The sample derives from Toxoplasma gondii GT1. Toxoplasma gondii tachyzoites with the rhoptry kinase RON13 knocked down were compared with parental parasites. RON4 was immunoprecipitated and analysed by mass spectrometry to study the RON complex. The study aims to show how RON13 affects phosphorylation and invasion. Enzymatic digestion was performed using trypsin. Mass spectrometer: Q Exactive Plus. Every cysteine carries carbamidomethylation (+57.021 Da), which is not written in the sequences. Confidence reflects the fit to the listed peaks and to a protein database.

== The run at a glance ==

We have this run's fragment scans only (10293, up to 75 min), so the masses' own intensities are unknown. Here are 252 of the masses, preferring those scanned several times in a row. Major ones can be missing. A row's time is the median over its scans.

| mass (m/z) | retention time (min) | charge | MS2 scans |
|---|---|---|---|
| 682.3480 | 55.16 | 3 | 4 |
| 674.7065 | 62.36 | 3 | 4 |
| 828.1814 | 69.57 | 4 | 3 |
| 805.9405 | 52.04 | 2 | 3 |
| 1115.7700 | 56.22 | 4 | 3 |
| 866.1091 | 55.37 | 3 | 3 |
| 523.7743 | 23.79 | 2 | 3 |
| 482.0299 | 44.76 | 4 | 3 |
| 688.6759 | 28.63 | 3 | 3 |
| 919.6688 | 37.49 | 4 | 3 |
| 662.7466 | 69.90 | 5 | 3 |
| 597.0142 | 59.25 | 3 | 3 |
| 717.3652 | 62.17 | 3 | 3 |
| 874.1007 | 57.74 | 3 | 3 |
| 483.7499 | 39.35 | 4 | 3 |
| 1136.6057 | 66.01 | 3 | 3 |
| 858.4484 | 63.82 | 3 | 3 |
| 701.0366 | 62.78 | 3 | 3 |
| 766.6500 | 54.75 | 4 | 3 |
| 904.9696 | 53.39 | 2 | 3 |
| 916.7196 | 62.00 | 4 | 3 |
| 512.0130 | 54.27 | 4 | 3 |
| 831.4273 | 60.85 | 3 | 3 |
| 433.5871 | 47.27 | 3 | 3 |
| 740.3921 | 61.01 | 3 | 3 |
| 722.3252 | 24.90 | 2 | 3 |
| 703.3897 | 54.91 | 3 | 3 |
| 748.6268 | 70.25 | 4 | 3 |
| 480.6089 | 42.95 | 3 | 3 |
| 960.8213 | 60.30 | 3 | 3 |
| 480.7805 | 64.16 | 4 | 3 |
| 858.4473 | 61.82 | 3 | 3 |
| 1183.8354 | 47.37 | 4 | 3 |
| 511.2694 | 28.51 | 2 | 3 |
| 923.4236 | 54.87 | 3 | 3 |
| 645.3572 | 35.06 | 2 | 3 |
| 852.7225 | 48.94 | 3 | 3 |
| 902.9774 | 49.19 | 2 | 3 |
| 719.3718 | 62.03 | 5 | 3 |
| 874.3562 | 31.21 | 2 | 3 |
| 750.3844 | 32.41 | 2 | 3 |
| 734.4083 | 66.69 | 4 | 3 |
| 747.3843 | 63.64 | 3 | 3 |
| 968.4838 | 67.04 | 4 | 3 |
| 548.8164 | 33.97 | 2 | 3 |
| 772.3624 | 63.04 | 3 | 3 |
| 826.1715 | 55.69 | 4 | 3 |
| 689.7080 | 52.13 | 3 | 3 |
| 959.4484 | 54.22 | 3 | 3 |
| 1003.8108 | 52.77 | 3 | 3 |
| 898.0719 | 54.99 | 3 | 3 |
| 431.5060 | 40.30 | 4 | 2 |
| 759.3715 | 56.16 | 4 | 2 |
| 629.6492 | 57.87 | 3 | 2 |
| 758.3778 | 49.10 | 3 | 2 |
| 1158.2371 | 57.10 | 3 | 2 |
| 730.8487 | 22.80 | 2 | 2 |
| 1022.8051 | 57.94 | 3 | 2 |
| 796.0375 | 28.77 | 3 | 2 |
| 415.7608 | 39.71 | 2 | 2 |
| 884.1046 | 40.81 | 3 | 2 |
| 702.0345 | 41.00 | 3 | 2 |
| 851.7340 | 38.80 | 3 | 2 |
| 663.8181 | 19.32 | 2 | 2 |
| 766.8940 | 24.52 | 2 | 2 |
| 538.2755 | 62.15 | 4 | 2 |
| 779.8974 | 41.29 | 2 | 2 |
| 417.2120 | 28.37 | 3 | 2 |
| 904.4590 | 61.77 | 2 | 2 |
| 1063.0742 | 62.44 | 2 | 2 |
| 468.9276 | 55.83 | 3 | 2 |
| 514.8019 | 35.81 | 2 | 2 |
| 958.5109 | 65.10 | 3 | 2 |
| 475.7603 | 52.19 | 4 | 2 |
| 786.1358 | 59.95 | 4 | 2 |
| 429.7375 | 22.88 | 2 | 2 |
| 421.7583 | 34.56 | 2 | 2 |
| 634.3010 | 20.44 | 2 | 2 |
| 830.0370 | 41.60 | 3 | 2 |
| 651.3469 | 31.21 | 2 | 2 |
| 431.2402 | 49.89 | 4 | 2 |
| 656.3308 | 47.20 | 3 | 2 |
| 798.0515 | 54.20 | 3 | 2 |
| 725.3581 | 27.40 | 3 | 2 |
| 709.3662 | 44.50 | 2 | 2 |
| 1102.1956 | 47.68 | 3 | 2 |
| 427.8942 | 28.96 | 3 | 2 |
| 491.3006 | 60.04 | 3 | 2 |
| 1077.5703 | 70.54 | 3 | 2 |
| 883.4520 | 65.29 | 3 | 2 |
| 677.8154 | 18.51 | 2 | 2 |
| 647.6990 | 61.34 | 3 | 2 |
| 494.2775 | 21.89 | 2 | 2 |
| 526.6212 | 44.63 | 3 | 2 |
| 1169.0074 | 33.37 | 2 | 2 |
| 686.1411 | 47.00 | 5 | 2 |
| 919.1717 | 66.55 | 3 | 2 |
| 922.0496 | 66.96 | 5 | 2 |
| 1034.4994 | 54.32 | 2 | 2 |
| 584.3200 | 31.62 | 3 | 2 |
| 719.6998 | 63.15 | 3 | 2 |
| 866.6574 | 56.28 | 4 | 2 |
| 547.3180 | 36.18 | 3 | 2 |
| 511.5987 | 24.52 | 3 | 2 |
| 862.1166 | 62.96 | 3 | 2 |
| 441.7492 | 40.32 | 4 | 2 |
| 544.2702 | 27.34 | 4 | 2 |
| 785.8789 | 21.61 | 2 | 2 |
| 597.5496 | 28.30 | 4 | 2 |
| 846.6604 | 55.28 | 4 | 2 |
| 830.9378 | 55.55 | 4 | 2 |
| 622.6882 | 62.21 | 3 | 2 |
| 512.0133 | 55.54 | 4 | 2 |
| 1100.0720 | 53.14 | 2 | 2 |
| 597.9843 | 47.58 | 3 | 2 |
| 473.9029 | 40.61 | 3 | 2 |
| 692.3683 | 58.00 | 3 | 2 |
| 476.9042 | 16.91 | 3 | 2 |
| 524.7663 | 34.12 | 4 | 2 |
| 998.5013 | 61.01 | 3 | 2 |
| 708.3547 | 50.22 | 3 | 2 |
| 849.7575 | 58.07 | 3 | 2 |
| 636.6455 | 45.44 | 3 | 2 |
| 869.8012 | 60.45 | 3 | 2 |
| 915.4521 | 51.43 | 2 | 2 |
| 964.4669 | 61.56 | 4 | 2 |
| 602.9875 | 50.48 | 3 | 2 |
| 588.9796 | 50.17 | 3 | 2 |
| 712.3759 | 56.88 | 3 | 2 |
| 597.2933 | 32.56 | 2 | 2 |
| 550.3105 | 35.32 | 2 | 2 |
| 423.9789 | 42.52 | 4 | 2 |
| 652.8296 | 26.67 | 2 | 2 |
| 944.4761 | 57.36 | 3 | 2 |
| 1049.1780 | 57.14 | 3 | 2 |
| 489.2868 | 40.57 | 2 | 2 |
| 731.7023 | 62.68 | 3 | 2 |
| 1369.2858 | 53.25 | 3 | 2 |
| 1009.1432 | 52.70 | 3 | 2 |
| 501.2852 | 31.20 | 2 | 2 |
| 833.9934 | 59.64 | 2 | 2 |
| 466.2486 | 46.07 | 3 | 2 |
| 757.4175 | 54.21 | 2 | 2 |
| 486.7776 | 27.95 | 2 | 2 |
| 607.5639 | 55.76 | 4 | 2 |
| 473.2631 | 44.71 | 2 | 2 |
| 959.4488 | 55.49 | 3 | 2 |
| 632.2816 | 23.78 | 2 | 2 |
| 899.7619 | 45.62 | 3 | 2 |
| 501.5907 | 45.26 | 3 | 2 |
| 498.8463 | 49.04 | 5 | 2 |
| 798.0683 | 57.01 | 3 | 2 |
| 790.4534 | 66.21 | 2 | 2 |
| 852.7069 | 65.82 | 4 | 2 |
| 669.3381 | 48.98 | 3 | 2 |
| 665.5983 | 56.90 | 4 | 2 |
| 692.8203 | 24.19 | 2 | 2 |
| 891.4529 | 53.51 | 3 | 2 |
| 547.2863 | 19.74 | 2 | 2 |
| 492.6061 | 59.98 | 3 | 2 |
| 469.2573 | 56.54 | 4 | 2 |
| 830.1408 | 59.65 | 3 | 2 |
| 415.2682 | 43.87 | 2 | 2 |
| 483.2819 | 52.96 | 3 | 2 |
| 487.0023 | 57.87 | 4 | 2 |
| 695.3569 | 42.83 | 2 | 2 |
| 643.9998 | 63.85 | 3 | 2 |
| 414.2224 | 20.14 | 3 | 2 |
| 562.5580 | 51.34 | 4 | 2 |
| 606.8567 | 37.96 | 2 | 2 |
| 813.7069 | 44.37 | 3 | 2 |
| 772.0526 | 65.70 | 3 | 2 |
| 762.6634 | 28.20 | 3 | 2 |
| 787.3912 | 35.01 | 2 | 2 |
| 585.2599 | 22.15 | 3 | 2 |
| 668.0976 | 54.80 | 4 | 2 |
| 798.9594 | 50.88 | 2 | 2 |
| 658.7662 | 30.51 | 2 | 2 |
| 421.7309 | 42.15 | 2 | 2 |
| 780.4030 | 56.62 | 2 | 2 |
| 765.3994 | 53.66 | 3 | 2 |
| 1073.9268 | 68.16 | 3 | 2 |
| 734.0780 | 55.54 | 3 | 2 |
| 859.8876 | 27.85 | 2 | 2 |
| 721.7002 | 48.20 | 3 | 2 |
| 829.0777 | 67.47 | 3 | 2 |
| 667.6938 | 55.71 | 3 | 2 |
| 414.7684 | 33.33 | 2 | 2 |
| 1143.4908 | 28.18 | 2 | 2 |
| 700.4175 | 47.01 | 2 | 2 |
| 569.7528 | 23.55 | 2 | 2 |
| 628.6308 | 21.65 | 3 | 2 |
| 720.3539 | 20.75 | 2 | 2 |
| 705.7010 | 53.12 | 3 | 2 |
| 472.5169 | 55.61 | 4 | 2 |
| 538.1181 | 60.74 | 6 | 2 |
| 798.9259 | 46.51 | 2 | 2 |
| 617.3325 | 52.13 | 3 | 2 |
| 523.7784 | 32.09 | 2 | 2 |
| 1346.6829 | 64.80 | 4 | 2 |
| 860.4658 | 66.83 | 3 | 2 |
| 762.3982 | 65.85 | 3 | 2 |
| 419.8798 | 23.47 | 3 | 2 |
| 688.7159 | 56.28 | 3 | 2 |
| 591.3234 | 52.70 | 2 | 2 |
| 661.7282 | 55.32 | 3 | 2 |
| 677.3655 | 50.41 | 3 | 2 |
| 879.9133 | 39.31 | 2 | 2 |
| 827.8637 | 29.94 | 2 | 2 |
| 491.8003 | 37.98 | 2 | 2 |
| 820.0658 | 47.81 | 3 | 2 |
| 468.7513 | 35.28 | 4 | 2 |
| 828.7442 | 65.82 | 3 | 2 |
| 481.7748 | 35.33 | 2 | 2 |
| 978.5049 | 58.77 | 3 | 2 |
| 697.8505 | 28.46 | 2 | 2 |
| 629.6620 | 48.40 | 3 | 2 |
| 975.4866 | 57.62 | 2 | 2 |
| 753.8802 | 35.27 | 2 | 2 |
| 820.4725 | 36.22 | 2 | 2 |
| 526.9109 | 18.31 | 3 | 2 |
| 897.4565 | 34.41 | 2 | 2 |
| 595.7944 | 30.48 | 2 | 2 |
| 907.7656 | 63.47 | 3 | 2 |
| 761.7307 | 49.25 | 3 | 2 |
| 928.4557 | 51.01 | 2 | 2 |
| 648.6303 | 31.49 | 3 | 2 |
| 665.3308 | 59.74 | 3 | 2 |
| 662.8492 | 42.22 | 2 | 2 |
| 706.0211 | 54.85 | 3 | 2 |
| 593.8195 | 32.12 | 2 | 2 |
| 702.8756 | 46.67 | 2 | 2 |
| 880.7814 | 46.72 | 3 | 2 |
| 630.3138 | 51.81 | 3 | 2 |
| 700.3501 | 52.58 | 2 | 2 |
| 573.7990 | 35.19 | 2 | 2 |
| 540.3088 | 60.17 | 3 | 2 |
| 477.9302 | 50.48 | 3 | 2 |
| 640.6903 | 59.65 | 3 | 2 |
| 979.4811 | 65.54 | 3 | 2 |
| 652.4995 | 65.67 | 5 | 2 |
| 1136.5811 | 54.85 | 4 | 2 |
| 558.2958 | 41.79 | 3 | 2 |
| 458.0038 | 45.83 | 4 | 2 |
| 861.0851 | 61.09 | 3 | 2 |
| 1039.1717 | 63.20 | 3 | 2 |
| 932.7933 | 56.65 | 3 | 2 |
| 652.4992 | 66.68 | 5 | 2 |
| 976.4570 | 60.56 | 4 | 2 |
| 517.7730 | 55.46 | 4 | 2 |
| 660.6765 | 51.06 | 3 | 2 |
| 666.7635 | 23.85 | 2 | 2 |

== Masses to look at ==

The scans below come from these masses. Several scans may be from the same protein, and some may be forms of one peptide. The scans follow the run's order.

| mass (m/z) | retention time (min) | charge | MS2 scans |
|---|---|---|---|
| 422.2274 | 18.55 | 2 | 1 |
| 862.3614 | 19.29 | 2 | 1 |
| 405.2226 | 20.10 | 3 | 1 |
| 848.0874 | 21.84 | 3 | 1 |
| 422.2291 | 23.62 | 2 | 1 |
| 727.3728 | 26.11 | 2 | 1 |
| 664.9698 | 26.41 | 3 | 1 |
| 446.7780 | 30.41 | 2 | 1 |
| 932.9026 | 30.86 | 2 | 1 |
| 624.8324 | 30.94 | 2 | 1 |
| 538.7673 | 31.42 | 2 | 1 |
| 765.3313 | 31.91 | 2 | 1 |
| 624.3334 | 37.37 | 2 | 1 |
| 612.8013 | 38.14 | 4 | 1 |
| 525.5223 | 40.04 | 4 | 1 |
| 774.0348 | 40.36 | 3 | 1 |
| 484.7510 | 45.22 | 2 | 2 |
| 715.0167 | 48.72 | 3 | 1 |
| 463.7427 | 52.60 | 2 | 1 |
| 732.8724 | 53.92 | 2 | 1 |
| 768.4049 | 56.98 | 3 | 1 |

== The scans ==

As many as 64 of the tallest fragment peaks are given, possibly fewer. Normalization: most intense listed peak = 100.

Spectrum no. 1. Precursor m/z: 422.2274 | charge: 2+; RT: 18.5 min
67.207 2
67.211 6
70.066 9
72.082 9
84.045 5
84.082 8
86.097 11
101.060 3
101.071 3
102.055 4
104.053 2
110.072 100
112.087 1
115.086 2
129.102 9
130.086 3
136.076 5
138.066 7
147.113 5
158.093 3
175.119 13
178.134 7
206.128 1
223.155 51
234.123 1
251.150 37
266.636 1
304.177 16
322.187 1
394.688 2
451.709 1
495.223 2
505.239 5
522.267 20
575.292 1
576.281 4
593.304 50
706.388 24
Possible peptides:
- HLAPSYR 99%
From: threonine--tRNA ligase (TGGT1_300260, A0A125YPX4)
Annotated peaks:
y1+ 175.119
y4+ 522.267
y5+ 593.304
y6+ 706.388
b2+ 251.150
b3+ 322.187
y1-NH3+ 158.093
y4-NH3+ 505.239
y5-H2O+ 575.292
y5-NH3+ 576.281
b3-H2O+ 304.177
a2+ 223.155
immonium P 70.066
immonium L/I 86.097
immonium H 110.072
immonium R-NH3 112.087
immonium Y 136.076

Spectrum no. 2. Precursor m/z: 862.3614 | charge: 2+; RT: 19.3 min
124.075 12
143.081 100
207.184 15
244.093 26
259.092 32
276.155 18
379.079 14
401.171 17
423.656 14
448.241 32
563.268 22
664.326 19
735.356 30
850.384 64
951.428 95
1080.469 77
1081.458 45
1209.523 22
Possible peptides:
- AAEENEETDATDTAEK 99%
From: MIF4G-like type 2 domain-containing protein (TGGT1_249610, S7WG84)
Annotated peaks:
y2+ 276.155
y4+ 448.241
y5+ 563.268
y6+ 664.326
y7+ 735.356
y8+ 850.384
y9+ 951.428
y10+ 1080.469
y11+ 1209.523
b2+ 143.081
b4+ 401.171
int EN 244.093
int EE 259.092

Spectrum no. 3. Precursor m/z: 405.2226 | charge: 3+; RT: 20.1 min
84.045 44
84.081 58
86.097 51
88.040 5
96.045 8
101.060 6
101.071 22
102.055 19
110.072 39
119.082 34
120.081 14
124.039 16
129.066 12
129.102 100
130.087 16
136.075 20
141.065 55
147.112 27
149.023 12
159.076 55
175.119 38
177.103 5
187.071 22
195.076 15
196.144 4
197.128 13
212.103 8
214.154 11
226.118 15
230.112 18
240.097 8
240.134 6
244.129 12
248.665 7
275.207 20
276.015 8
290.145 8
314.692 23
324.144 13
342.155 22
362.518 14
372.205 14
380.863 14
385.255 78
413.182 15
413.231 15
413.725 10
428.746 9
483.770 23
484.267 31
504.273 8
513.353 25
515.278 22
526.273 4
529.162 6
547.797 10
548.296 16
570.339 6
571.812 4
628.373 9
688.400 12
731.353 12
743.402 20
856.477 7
Possible peptides:
- TQQIDDKPIR 99%
From: Uncharacterized protein (TGGT1_244460, S7VMY1)
Annotated peaks:
y1+ 175.119
y3+ 385.255
y4+ 513.353
y5+ 628.373
y5++ 314.692
y6+ 743.402
y6++ 372.205
y7+ 856.477
y7++ 428.746
b2+ 230.112
y4-NH3++ 248.665
y8-H2O++ 483.770
y8-NH3++ 484.267
y9-H2O++ 547.797
y9-NH3++ 548.296
b2-H2O+ 212.103
immonium Q-NH3 84.045
immonium K-NH3 84.081
immonium L/I 86.097
immonium D 88.040
immonium Q 101.071

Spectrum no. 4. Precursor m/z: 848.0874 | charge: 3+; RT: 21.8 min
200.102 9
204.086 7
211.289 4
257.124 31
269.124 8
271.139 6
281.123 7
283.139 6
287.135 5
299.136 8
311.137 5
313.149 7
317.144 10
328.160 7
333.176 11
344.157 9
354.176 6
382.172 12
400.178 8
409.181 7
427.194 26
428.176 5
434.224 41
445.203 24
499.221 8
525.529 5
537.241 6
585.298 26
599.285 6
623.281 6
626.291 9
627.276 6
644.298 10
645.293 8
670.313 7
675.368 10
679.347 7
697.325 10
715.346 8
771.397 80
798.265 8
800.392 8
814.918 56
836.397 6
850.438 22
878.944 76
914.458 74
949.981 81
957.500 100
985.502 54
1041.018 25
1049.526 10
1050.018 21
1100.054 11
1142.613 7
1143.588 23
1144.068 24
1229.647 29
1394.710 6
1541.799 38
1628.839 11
Possible peptides:
- GAQSTQAAAGASPSGASGKPGQAAVTGEK 99%
From: Uncharacterized protein (TGGT1_244460, S7VMY1)
Annotated peaks:
y3+ 333.176
y4+ 434.224
y7+ 675.368
y10+ 957.500
y12+ 1142.613
y13+ 1229.647
y15++ 679.347
y17+ 1541.799
y17++ 771.397
y18+ 1628.839
y18++ 814.918
y19++ 850.438
y20++ 878.944
y21++ 914.458
y22++ 949.981
y23++ 985.502
y24++ 1049.526
y25++ 1100.054
b3+ 257.124
b4+ 344.157
b5+ 445.203
b7+ 644.298
b8+ 715.346
y24-NH3++ 1041.018
b5-H2O+ 427.194
b5-NH3+ 428.176
b7-H2O+ 626.291
b7-NH3+ 627.276
b8-H2O+ 697.325
int AQ 200.102
int AQS-H2O 269.124
int QAA 271.139
int PGQ 283.139
int AQS 287.135
int QST-H2O 299.136
int GASP 313.149
int QST 317.144
int GQAA 328.160
int PGQA 354.176
y24++ isotope 1050.018

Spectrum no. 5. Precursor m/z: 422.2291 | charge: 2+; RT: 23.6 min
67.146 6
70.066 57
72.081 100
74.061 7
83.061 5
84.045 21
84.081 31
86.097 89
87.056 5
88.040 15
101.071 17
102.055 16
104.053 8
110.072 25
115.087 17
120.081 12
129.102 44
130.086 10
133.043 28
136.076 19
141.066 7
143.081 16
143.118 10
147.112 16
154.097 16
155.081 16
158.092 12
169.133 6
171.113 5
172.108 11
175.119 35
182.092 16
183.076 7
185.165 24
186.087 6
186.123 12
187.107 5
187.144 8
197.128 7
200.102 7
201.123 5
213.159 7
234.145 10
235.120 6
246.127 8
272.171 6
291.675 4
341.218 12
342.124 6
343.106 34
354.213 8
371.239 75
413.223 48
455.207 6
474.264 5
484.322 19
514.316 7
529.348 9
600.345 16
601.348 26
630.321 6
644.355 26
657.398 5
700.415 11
Possible peptides:
- QACLPVR 90%
From: MIF4G-like type 2 domain-containing protein (TGGT1_249610, S7WG84)
Annotated peaks:
y1+ 175.119
y3+ 371.239
y4+ 484.322
y5+ 644.355
b2+ 200.102
y1-NH3+ 158.092
y3-NH3+ 354.213
b2-H2O+ 182.092
b2-NH3+ 183.076
b3-H2O+ 342.124
b3-NH3+ 343.106
b4-H2O+ 455.207
a1+ 101.071
a2+ 172.108
precursor-H2O++ 413.223
int PV-CO 169.133
int PV 197.128
immonium P 70.066
immonium V 72.081
immonium Q-NH3 84.045
immonium L/I 86.097
immonium C(cam) 133.043

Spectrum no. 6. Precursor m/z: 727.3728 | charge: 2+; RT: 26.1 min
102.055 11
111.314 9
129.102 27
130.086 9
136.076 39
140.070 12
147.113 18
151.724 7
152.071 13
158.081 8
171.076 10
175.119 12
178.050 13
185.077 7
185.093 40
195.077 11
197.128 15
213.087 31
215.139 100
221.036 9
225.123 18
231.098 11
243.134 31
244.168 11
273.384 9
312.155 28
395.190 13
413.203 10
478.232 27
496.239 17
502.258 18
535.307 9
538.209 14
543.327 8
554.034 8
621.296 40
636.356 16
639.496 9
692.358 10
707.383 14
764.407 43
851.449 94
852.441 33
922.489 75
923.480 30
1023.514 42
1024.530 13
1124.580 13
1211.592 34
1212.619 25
Possible peptides:
- ELSTTASGATTSSLK 99%
From: Uncharacterized protein (TGGT1_244460, S7VMY1)
Annotated peaks:
y1+ 147.113
y5+ 535.307
y6+ 636.356
y7+ 707.383
y8+ 764.407
y9+ 851.449
y10+ 922.489
y11+ 1023.514
y12+ 1124.580
y13+ 1211.592
b2+ 243.134
y1-H2O+ 129.102
y1-NH3+ 130.086
b2-H2O+ 225.123
b3-H2O+ 312.155
b4-H2O+ 413.203
a1+ 102.055
a2+ 215.139

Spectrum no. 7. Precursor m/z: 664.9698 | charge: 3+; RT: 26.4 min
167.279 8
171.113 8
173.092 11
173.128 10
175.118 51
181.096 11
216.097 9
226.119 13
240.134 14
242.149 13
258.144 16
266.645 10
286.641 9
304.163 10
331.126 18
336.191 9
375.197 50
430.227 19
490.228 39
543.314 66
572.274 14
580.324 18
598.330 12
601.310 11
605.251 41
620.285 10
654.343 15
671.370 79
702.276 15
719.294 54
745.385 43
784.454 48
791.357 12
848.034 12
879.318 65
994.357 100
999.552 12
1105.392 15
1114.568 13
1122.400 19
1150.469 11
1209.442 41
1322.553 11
Possible peptides:
- KETALQLSQDCNDDAER 99%
From: MIF4G-like type 2 domain-containing protein (TGGT1_249610, S7WG84)
Annotated peaks:
y1+ 175.118
y2+ 304.163
y3+ 375.197
y4+ 490.228
y5+ 605.251
y6+ 719.294
y7+ 879.318
y8+ 994.357
y9+ 1122.400
y10+ 1209.442
y11+ 1322.553
b2+ 258.144
b4+ 430.227
b5+ 543.314
b6+ 671.370
b6++ 336.191
b7+ 784.454
b9+ 999.552
b10+ 1114.568
y6-NH3+ 702.276
y9-NH3+ 1105.392
b2-H2O+ 240.134
b6-NH3+ 654.343
int TA 173.092
int SQ 216.097
int LQ 242.149
int SQD 331.126

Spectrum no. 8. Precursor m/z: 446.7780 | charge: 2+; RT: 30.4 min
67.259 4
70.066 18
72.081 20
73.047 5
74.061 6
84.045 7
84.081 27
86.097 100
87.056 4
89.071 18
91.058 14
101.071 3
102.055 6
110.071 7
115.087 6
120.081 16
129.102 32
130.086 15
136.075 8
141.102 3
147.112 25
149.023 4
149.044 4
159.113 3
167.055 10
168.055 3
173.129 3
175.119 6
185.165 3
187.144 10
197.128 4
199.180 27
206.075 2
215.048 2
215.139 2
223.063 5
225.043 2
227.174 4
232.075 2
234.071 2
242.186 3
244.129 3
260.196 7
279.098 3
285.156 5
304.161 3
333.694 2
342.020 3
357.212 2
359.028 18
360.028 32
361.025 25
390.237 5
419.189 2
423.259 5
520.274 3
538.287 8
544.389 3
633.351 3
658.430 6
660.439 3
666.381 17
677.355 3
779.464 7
Possible peptides:
- LLKDYLK 99%
From: threonine--tRNA ligase (TGGT1_300260, A0A125YPX4)
Annotated peaks:
y1+ 147.112
y2+ 260.196
y3+ 423.259
y4+ 538.287
y5+ 666.381
y5++ 333.694
y6+ 779.464
y6++ 390.237
b2+ 227.174
y1-H2O+ 129.102
y1-NH3+ 130.086
y2-H2O+ 242.186
y4-H2O+ 520.274
a2+ 199.180
int LKD 357.212
immonium K-NH3 84.081
immonium L/I 86.097
immonium Y 136.075

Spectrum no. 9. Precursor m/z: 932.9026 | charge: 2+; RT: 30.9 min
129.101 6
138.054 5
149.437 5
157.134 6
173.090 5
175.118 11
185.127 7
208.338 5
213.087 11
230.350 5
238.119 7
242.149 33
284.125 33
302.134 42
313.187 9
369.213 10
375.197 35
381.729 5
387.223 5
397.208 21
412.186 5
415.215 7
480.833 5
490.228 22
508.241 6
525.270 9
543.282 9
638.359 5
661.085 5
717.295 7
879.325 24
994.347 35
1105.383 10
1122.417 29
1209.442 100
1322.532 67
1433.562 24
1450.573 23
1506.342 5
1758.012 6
Against scan 7, this peptide measures about 128.10 Da lighter. Recurring here: scan 7's y1+, y3+, y4+, y7+, y8+, y9+, y10+ and y11+. Shifted by that mass: that scan's b4+ to 302.134 (b3+ here), b5+ to 415.215 (b4+ here), b6+ to 543.282 (b5+ here).
Possible peptides:
- ETALQLSQDCNDDAER 99%
From: MIF4G-like type 2 domain-containing protein (TGGT1_249610, S7WG84)
Annotated peaks:
y1+ 175.118
y3+ 375.197
y4+ 490.228
y7+ 879.325
y8+ 994.347
y9+ 1122.417
y10+ 1209.442
y11+ 1322.532
y12+ 1450.573
b3+ 302.134
b4+ 415.215
b5+ 543.282
y9-NH3+ 1105.383
y12-NH3+ 1433.562
y12-NH3++ 717.295
b2-H2O+ 213.087
b3-H2O+ 284.125
b4-H2O+ 397.208
b5-H2O+ 525.270
b6-H2O+ 638.359
a4+ 387.223
int AL-CO 157.134
int TA 173.090
int AL 185.127
int LQ 242.149
int ALQ 313.187

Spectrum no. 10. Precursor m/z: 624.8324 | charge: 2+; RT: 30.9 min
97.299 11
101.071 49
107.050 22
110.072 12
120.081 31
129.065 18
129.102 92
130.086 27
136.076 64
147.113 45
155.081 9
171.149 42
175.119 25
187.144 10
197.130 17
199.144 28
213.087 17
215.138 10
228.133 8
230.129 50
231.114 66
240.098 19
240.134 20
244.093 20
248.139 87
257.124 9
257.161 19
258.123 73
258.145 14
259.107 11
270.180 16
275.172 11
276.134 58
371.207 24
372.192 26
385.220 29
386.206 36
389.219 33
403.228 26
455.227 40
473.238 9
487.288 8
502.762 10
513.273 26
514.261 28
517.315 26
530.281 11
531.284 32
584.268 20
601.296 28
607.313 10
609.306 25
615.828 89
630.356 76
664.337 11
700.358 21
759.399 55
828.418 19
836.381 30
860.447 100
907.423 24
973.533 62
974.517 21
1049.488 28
Possible peptides:
- QFLTEVQQQK 99%
From: CRAL/TRIO domain-containing protein (TGGT1_254390, S7UM21)
Annotated peaks:
y1+ 147.113
y2+ 275.172
y3+ 403.228
y4+ 531.284
y5+ 630.356
y6+ 759.399
y7+ 860.447
y8+ 973.533
b2+ 276.134
b3+ 389.219
y1-H2O+ 129.102
y1-NH3+ 130.086
y2-H2O+ 257.161
y2-NH3+ 258.145
y3-H2O+ 385.220
y3-NH3+ 386.206
y4-NH3+ 514.261
b2-H2O+ 258.123
b2-NH3+ 259.107
b3-H2O+ 371.207
b3-NH3+ 372.192
b4-NH3+ 473.238
b5-H2O+ 601.296
b7-H2O+ 828.418
a1+ 101.071
a2+ 248.139
precursor-H2O++ 615.828
int LT-CO 187.144
int LT-H2O 197.130
int LT 215.138
int VQ 228.133
int QQ 257.124
immonium F 120.081

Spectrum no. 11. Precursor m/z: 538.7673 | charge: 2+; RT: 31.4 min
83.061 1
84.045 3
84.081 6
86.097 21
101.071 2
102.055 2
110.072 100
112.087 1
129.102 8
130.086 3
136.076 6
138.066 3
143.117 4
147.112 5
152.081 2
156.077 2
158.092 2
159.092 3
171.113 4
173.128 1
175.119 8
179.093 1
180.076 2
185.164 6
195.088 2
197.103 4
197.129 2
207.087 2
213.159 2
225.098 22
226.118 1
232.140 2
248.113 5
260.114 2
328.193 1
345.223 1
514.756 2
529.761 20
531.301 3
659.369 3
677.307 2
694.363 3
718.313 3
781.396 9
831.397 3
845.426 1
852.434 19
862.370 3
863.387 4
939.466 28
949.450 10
Possible peptides:
- HSASYWLGR 99%
From: threonine--tRNA ligase (TGGT1_300260, A0A125YPX4)
Annotated peaks:
y1+ 175.119
y2+ 232.140
y3+ 345.223
y4+ 531.301
y5+ 694.363
y6+ 781.396
y7+ 852.434
y8+ 939.466
b2+ 225.098
y1-NH3+ 158.092
y3-NH3+ 328.193
b2-H2O+ 207.087
a2+ 197.103
precursor-H2O++ 529.761
int LG-CO 143.117
int LG 171.113
immonium L/I 86.097
immonium H 110.072
immonium R-NH3 112.087
immonium Y 136.076
immonium W 159.092

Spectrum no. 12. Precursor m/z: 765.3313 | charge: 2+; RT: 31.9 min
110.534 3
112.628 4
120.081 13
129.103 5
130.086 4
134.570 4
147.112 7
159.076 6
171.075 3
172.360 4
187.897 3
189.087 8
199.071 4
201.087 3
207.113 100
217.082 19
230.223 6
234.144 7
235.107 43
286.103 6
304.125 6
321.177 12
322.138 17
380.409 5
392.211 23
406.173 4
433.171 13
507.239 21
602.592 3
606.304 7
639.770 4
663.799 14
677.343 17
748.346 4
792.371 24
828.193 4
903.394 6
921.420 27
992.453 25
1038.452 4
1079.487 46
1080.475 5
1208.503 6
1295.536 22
Possible peptides:
- SFSESAEDAVDASSK 99%
From: MIF4G-like type 2 domain-containing protein (TGGT1_249610, S7WG84)
Annotated peaks:
y1+ 147.112
y2+ 234.144
y3+ 321.177
y4+ 392.211
y5+ 507.239
y6+ 606.304
y7+ 677.343
y8+ 792.371
y9+ 921.420
y10+ 992.453
y11+ 1079.487
y13+ 1295.536
b2+ 235.107
b3+ 322.138
y1-H2O+ 129.103
y1-NH3+ 130.086
y9-H2O+ 903.394
y13-NH3++ 639.770
b3-H2O+ 304.125
b4-H2O+ 433.171
a2+ 207.113
int SA 159.076
int SE-CO 189.087
int SE-H2O 199.071
int AE 201.087
int SE 217.082
immonium F 120.081

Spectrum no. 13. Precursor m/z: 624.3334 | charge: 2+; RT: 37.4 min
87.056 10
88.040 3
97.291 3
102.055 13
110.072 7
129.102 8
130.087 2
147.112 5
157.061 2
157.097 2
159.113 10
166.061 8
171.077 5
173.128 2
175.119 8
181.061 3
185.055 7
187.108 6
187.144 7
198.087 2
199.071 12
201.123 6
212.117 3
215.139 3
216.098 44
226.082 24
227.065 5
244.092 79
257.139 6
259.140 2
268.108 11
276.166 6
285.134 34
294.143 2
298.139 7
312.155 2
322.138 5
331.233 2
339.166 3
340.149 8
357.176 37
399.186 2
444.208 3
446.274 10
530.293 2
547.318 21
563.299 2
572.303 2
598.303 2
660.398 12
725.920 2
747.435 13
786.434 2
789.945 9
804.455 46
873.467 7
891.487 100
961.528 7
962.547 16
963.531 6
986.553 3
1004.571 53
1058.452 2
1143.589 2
Possible peptides:
- NELSGSLTGLTR 99%
From: threonine--tRNA ligase (TGGT1_300260, A0A125YPX4)
Annotated peaks:
y1+ 175.119
y2+ 276.166
y4+ 446.274
y5+ 547.318
y6+ 660.398
y7+ 747.435
y8+ 804.455
y9+ 891.487
y10+ 1004.571
b2+ 244.092
b3+ 357.176
b4+ 444.208
y2-NH3+ 259.140
y5-NH3+ 530.293
y10-H2O+ 986.553
b2-H2O+ 226.082
b2-NH3+ 227.065
b3-H2O+ 339.166
b3-NH3+ 340.149
a1+ 87.056
a2+ 216.098
int LS-CO 173.128
int LT-CO 187.144
int LS 201.123
int LT 215.139
immonium E 102.055

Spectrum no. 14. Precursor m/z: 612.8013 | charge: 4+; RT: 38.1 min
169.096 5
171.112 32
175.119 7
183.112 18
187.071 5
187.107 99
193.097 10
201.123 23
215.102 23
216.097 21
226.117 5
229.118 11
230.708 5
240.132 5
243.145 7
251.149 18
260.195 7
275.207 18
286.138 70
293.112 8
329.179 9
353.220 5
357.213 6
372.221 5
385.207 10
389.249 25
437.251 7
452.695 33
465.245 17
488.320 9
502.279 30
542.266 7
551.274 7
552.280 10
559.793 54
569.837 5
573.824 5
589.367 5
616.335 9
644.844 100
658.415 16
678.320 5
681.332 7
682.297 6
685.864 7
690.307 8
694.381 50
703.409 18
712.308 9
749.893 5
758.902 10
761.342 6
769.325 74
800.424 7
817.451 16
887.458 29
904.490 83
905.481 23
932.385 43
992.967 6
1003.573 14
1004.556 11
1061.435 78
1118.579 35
Possible peptides:
- DVLHSCGYEVGLDVSNNTVNKK 99%
From: threonine--tRNA ligase (TGGT1_300260, A0A125YPX4)
Annotated peaks:
y2+ 275.207
y3+ 389.249
y4+ 488.320
y5+ 589.367
y6+ 703.409
y7+ 817.451
y8+ 904.490
y9++ 502.279
y10+ 1118.579
y10++ 559.793
y11++ 616.335
y12++ 644.844
y13++ 694.381
y14++ 758.902
b2+ 215.102
b4+ 465.245
b5+ 552.280
b6+ 712.308
b7+ 769.325
b8+ 932.385
b9+ 1061.435
y3-NH3+ 372.221
y7-NH3+ 800.424
y8-NH3+ 887.458
y10-NH3++ 551.274
y13-NH3++ 685.864
y14-H2O++ 749.893
a2+ 187.107
a4+ 437.251
int GL 171.112
int TV-H2O 183.112
int TV 201.123
int NT 216.097
int EV 229.118
int NK 243.145
int LH 251.149
int EVG 286.138
int YE 293.112
int VGLD 385.207

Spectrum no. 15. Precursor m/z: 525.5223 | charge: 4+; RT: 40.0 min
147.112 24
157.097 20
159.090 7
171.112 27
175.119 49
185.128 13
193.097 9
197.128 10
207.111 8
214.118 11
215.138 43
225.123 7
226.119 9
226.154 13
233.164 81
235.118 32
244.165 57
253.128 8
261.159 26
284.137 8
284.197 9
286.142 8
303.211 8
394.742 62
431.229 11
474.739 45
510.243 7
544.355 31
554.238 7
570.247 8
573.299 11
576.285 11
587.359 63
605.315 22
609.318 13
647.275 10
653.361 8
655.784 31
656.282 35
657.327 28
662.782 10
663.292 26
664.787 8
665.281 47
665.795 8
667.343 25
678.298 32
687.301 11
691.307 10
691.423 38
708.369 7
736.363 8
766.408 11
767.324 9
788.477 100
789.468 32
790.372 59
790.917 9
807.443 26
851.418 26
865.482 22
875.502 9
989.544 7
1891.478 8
Possible peptides:
- IGDPHFQVSENSPFLQKR 98%
From: threonine--tRNA ligase (TGGT1_300260, A0A125YPX4)
Annotated peaks:
y1+ 175.119
y2+ 303.211
y4+ 544.355
y5+ 691.423
y6+ 788.477
y6++ 394.742
y7+ 875.502
y8+ 989.544
y15+++ 605.315
b2+ 171.112
b3+ 286.142
y12-NH3++ 708.369
int PHFQ 510.243

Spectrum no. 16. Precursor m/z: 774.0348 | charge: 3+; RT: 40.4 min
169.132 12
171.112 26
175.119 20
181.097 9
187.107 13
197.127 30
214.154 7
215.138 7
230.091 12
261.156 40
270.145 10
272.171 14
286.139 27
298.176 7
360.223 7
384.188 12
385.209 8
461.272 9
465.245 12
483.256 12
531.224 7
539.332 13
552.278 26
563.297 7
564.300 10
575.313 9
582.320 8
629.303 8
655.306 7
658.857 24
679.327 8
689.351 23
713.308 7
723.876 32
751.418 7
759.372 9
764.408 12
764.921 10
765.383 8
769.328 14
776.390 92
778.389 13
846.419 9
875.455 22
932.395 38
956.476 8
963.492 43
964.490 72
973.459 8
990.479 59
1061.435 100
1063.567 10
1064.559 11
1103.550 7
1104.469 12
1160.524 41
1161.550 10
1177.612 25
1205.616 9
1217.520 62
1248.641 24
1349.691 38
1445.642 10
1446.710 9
Against scan 14, the neutral mass is about 128.09 Da lighter. The peaks in common include scan 14's b4+, b5+, b7+, b8+ and b9+. Shifted by that mass: scan 14's y3+ to 261.156 (y2+ here), y4+ to 360.223 (y3+ here), y5+ to 461.272 (y4+ here), y6+ to 575.313 (y5+ here), y7+ to 689.351 (y6+ here).
Possible peptides:
- DVLHSCGYEVGLDVSNNTVNK 99%
From: threonine--tRNA ligase (TGGT1_300260, A0A125YPX4)
Annotated peaks:
y2+ 261.156
y3+ 360.223
y4+ 461.272
y5+ 575.313
y6+ 689.351
y7+ 776.390
y8+ 875.455
y9+ 990.479
y10+ 1103.550
b4+ 465.245
b5+ 552.278
b7+ 769.328
b8+ 932.395
b9+ 1061.435
b9++ 531.224
b11+ 1217.520
b13+ 1445.642
y7-NH3+ 759.372
y9-NH3+ 973.459
a2+ 187.107
int GL 171.112
int EVG 286.139
int VGLD 385.209

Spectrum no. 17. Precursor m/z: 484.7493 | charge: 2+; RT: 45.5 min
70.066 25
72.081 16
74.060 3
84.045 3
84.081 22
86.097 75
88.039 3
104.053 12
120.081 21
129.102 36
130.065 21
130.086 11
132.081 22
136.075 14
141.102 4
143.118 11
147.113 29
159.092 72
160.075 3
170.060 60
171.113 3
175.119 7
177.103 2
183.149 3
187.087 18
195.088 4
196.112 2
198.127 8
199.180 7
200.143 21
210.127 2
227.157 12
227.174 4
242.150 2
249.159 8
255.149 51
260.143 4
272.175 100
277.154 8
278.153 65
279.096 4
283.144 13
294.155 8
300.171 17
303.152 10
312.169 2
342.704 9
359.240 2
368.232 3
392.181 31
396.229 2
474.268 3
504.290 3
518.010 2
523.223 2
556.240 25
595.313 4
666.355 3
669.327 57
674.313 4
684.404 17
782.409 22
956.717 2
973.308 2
Possible peptides:
- WILYDMK 99%
From: threonine--tRNA ligase (TGGT1_300260, A0A125YPX4)
Annotated peaks:
y1+ 147.113
y2+ 278.153
y4+ 556.240
y5+ 669.327
y6+ 782.409
b2+ 300.171
y1-H2O+ 129.102
y1-NH3+ 130.086
y2-H2O+ 260.143
a2+ 272.175
int IL-CO 199.180
int IL 227.174
int LY-CO 249.159
int LY 277.154
int YD 279.096
int LYD 392.181
int LYDM 523.223
immonium K-NH3 84.081
immonium L/I 86.097
immonium D 88.039
immonium M 104.053
immonium Y 136.075
immonium W 159.092

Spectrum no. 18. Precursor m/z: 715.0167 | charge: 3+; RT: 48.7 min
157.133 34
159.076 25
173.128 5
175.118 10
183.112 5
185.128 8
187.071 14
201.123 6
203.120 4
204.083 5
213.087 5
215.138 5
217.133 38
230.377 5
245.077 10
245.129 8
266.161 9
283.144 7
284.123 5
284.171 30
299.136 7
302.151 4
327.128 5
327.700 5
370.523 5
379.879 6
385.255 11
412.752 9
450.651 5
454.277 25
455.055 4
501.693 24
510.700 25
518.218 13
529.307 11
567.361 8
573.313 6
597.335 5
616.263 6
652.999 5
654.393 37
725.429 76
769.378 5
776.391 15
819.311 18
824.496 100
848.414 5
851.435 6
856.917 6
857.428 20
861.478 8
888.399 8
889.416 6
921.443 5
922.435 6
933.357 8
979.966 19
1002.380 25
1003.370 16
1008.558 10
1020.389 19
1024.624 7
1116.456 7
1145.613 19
Possible peptides:
- DAPFGTDGEDNSIVASLGLHK 99%
From: MIF4G-like type 2 domain-containing protein (TGGT1_249610, S7WG84)
Annotated peaks:
y2+ 284.171
y4+ 454.277
y5+ 567.361
y6+ 654.393
y6++ 327.700
y7+ 725.429
y8+ 824.496
y8++ 412.752
y17++ 856.917
b2+ 187.071
b3+ 284.123
y2-H2O+ 266.161
y15-NH3++ 769.378
y17-NH3++ 848.414
a2+ 159.076
int SI-CO 173.128
int SI-H2O 183.112
int SI 201.123
int PF-CO 217.133
int ED 245.077
int PF 245.129
int PFG 302.151

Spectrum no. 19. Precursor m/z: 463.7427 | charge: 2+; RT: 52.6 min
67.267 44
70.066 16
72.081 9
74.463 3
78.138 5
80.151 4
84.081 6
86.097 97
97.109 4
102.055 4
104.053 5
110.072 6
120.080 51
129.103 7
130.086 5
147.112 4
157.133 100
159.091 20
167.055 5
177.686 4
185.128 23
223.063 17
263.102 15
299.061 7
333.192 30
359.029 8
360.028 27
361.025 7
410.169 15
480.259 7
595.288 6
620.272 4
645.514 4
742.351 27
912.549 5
Possible peptides:
- AIFDFWK 99%
From: MIF4G-like type 2 domain-containing protein (TGGT1_249610, S7WG84)
Annotated peaks:
y1+ 147.112
y2+ 333.192
y3+ 480.259
y4+ 595.288
y5+ 742.351
b2+ 185.128
y1-H2O+ 129.103
y1-NH3+ 130.086
a2+ 157.133
int FD 263.102
int FDF 410.169
immonium K-NH3 84.081
immonium L/I 86.097
immonium F 120.080
immonium W 159.091

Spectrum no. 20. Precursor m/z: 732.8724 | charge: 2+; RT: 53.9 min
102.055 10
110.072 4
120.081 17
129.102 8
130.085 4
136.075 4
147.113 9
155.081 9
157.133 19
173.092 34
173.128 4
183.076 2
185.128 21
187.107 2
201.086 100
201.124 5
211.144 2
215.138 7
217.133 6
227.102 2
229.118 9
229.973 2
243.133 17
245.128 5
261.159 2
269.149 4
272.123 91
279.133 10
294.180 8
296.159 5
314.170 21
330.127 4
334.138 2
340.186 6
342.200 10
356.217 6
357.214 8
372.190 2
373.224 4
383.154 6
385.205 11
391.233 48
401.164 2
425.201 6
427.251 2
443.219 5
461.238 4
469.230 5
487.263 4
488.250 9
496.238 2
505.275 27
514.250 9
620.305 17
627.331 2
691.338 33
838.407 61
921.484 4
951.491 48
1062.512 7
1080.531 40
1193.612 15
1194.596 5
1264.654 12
Possible peptides:
- AEALELFADNPFK 99%
From: threonine--tRNA ligase (TGGT1_300260, A0A125YPX4)
Annotated peaks:
y1+ 147.113
y2+ 294.180
y3+ 391.233
y4+ 505.275
y5+ 620.305
y6+ 691.338
y7+ 838.407
y8+ 951.491
y9+ 1080.531
y10+ 1193.612
y11+ 1264.654
b2+ 201.086
b3+ 272.123
b4+ 385.205
b5+ 514.250
b6+ 627.331
y1-H2O+ 129.102
y1-NH3+ 130.085
y3-H2O+ 373.224
y4-H2O+ 487.263
y4-NH3+ 488.250
y9-H2O+ 1062.512
b2-H2O+ 183.076
b5-H2O+ 496.238
a2+ 173.092
a4+ 357.214
int AL-CO 157.133
int AL 185.128
int LE-CO 215.138
int PF-CO 217.133
int LE 243.133
int PF 245.128
int LF 261.159
int EAL-H2O 296.159
int EAL 314.170
int FAD 334.138
int LEL 356.217
int ALEL 427.251
int ELFA 461.238
immonium E 102.055
immonium F 120.081

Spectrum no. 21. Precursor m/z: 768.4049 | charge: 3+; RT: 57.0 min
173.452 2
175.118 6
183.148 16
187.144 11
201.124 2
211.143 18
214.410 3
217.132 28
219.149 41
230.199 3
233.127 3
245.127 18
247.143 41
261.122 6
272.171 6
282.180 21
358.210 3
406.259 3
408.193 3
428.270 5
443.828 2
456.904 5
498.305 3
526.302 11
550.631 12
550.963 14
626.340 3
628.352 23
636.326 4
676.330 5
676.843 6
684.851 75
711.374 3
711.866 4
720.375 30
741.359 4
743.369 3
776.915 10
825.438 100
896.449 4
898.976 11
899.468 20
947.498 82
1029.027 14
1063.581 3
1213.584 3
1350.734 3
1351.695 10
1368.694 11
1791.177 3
Possible peptides:
- VFYPFPLAPGPFNIDAERPR 99%
From: CRAL/TRIO domain-containing protein (TGGT1_254390, S7UM21)
Annotated peaks:
y1+ 175.118
y2+ 272.171
y3+ 428.270
y5+ 628.352
y6+ 743.369
y11++ 636.326
y12+ 1368.694
y12++ 684.851
y13++ 720.375
y14++ 776.915
y15++ 825.438
y16++ 898.976
y17++ 947.498
y18++ 1029.027
b2+ 247.143
y12-NH3++ 676.330
y13-H2O++ 711.374
y13-NH3++ 711.866
a2+ 219.149
int PL-CO 183.148
int PL 211.143
int PF-CO 217.132
int YP-CO 233.127
int PF 245.127
int YP 261.122
int PLA 282.180
int FPL 358.210
int FYP 408.193
int PFPLA 526.302

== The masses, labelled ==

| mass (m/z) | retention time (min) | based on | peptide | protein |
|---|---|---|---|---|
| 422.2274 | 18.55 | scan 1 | HLAPSYR | threonine--tRNA ligase (A0A125YPX4) |
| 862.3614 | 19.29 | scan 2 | AAEENEETDATDTAEK | MIF4G-like type 2 domain-containing protein (S7WG84) |
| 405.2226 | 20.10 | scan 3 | TQQIDDKPIR | Uncharacterized protein (S7VMY1) |
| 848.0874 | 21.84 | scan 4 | GAQSTQAAAGASPSGASGKPGQAAVTGEK | Uncharacterized protein (S7VMY1) |
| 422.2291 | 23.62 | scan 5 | QACLPVR | MIF4G-like type 2 domain-containing protein (S7WG84) |
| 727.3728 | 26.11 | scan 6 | ELSTTASGATTSSLK | Uncharacterized protein (S7VMY1) |
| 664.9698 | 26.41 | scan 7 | KETALQLSQDCNDDAER | MIF4G-like type 2 domain-containing protein (S7WG84) |
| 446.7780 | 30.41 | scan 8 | LLKDYLK | threonine--tRNA ligase (A0A125YPX4) |
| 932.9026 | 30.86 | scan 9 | ETALQLSQDCNDDAER | MIF4G-like type 2 domain-containing protein (S7WG84) |
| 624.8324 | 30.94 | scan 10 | QFLTEVQQQK | CRAL/TRIO domain-containing protein (S7UM21) |
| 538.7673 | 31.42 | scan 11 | HSASYWLGR | threonine--tRNA ligase (A0A125YPX4) |
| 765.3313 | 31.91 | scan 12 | SFSESAEDAVDASSK | MIF4G-like type 2 domain-containing protein (S7WG84) |
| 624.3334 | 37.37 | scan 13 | NELSGSLTGLTR | threonine--tRNA ligase (A0A125YPX4) |
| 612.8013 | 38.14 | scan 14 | DVLHSCGYEVGLDVSNNTVNKK | threonine--tRNA ligase (A0A125YPX4) |
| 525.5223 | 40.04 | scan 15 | IGDPHFQVSENSPFLQKR | threonine--tRNA ligase (A0A125YPX4) |
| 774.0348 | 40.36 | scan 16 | DVLHSCGYEVGLDVSNNTVNK | threonine--tRNA ligase (A0A125YPX4) |
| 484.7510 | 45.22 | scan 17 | WILYDMK | threonine--tRNA ligase (A0A125YPX4) |
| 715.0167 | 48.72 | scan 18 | DAPFGTDGEDNSIVASLGLHK | MIF4G-like type 2 domain-containing protein (S7WG84) |
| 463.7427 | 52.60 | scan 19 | AIFDFWK | MIF4G-like type 2 domain-containing protein (S7WG84) |
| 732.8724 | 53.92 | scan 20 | AEALELFADNPFK | threonine--tRNA ligase (A0A125YPX4) |
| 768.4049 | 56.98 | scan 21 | VFYPFPLAPGPFNIDAERPR | CRAL/TRIO domain-containing protein (S7UM21) |

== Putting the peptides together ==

- Scans 1, 8, 11, 13, 14, 15, 16, 17 and 20: 9 peptides of threonine--tRNA ligase (TGGT1_300260, A0A125YPX4). These scans cover residues 79-96, 197-203, 297-309, 354-362, 381-387, 497-503, 518-529 and 753-774 of its 844 residues.
- Scans 2, 5, 7, 9, 12, 18 and 19: 7 peptides of MIF4G-like type 2 domain-containing protein (TGGT1_249610, S7WG84). These scans cover residues 210-225, 398-425, 851-865, 1000-1006 and 1067-1083 of its 1208 residues.
- Scans 3, 4 and 6: 3 peptides of Uncharacterized protein (TGGT1_244460, S7VMY1). These scans cover residues 57-71, 137-165 and 500-509 of its 1239 residues.
- Scans 10 and 21: 2 peptides of CRAL/TRIO domain-containing protein (TGGT1_254390, S7UM21). These scans cover residues 336-345 and 379-398 of its 683 residues.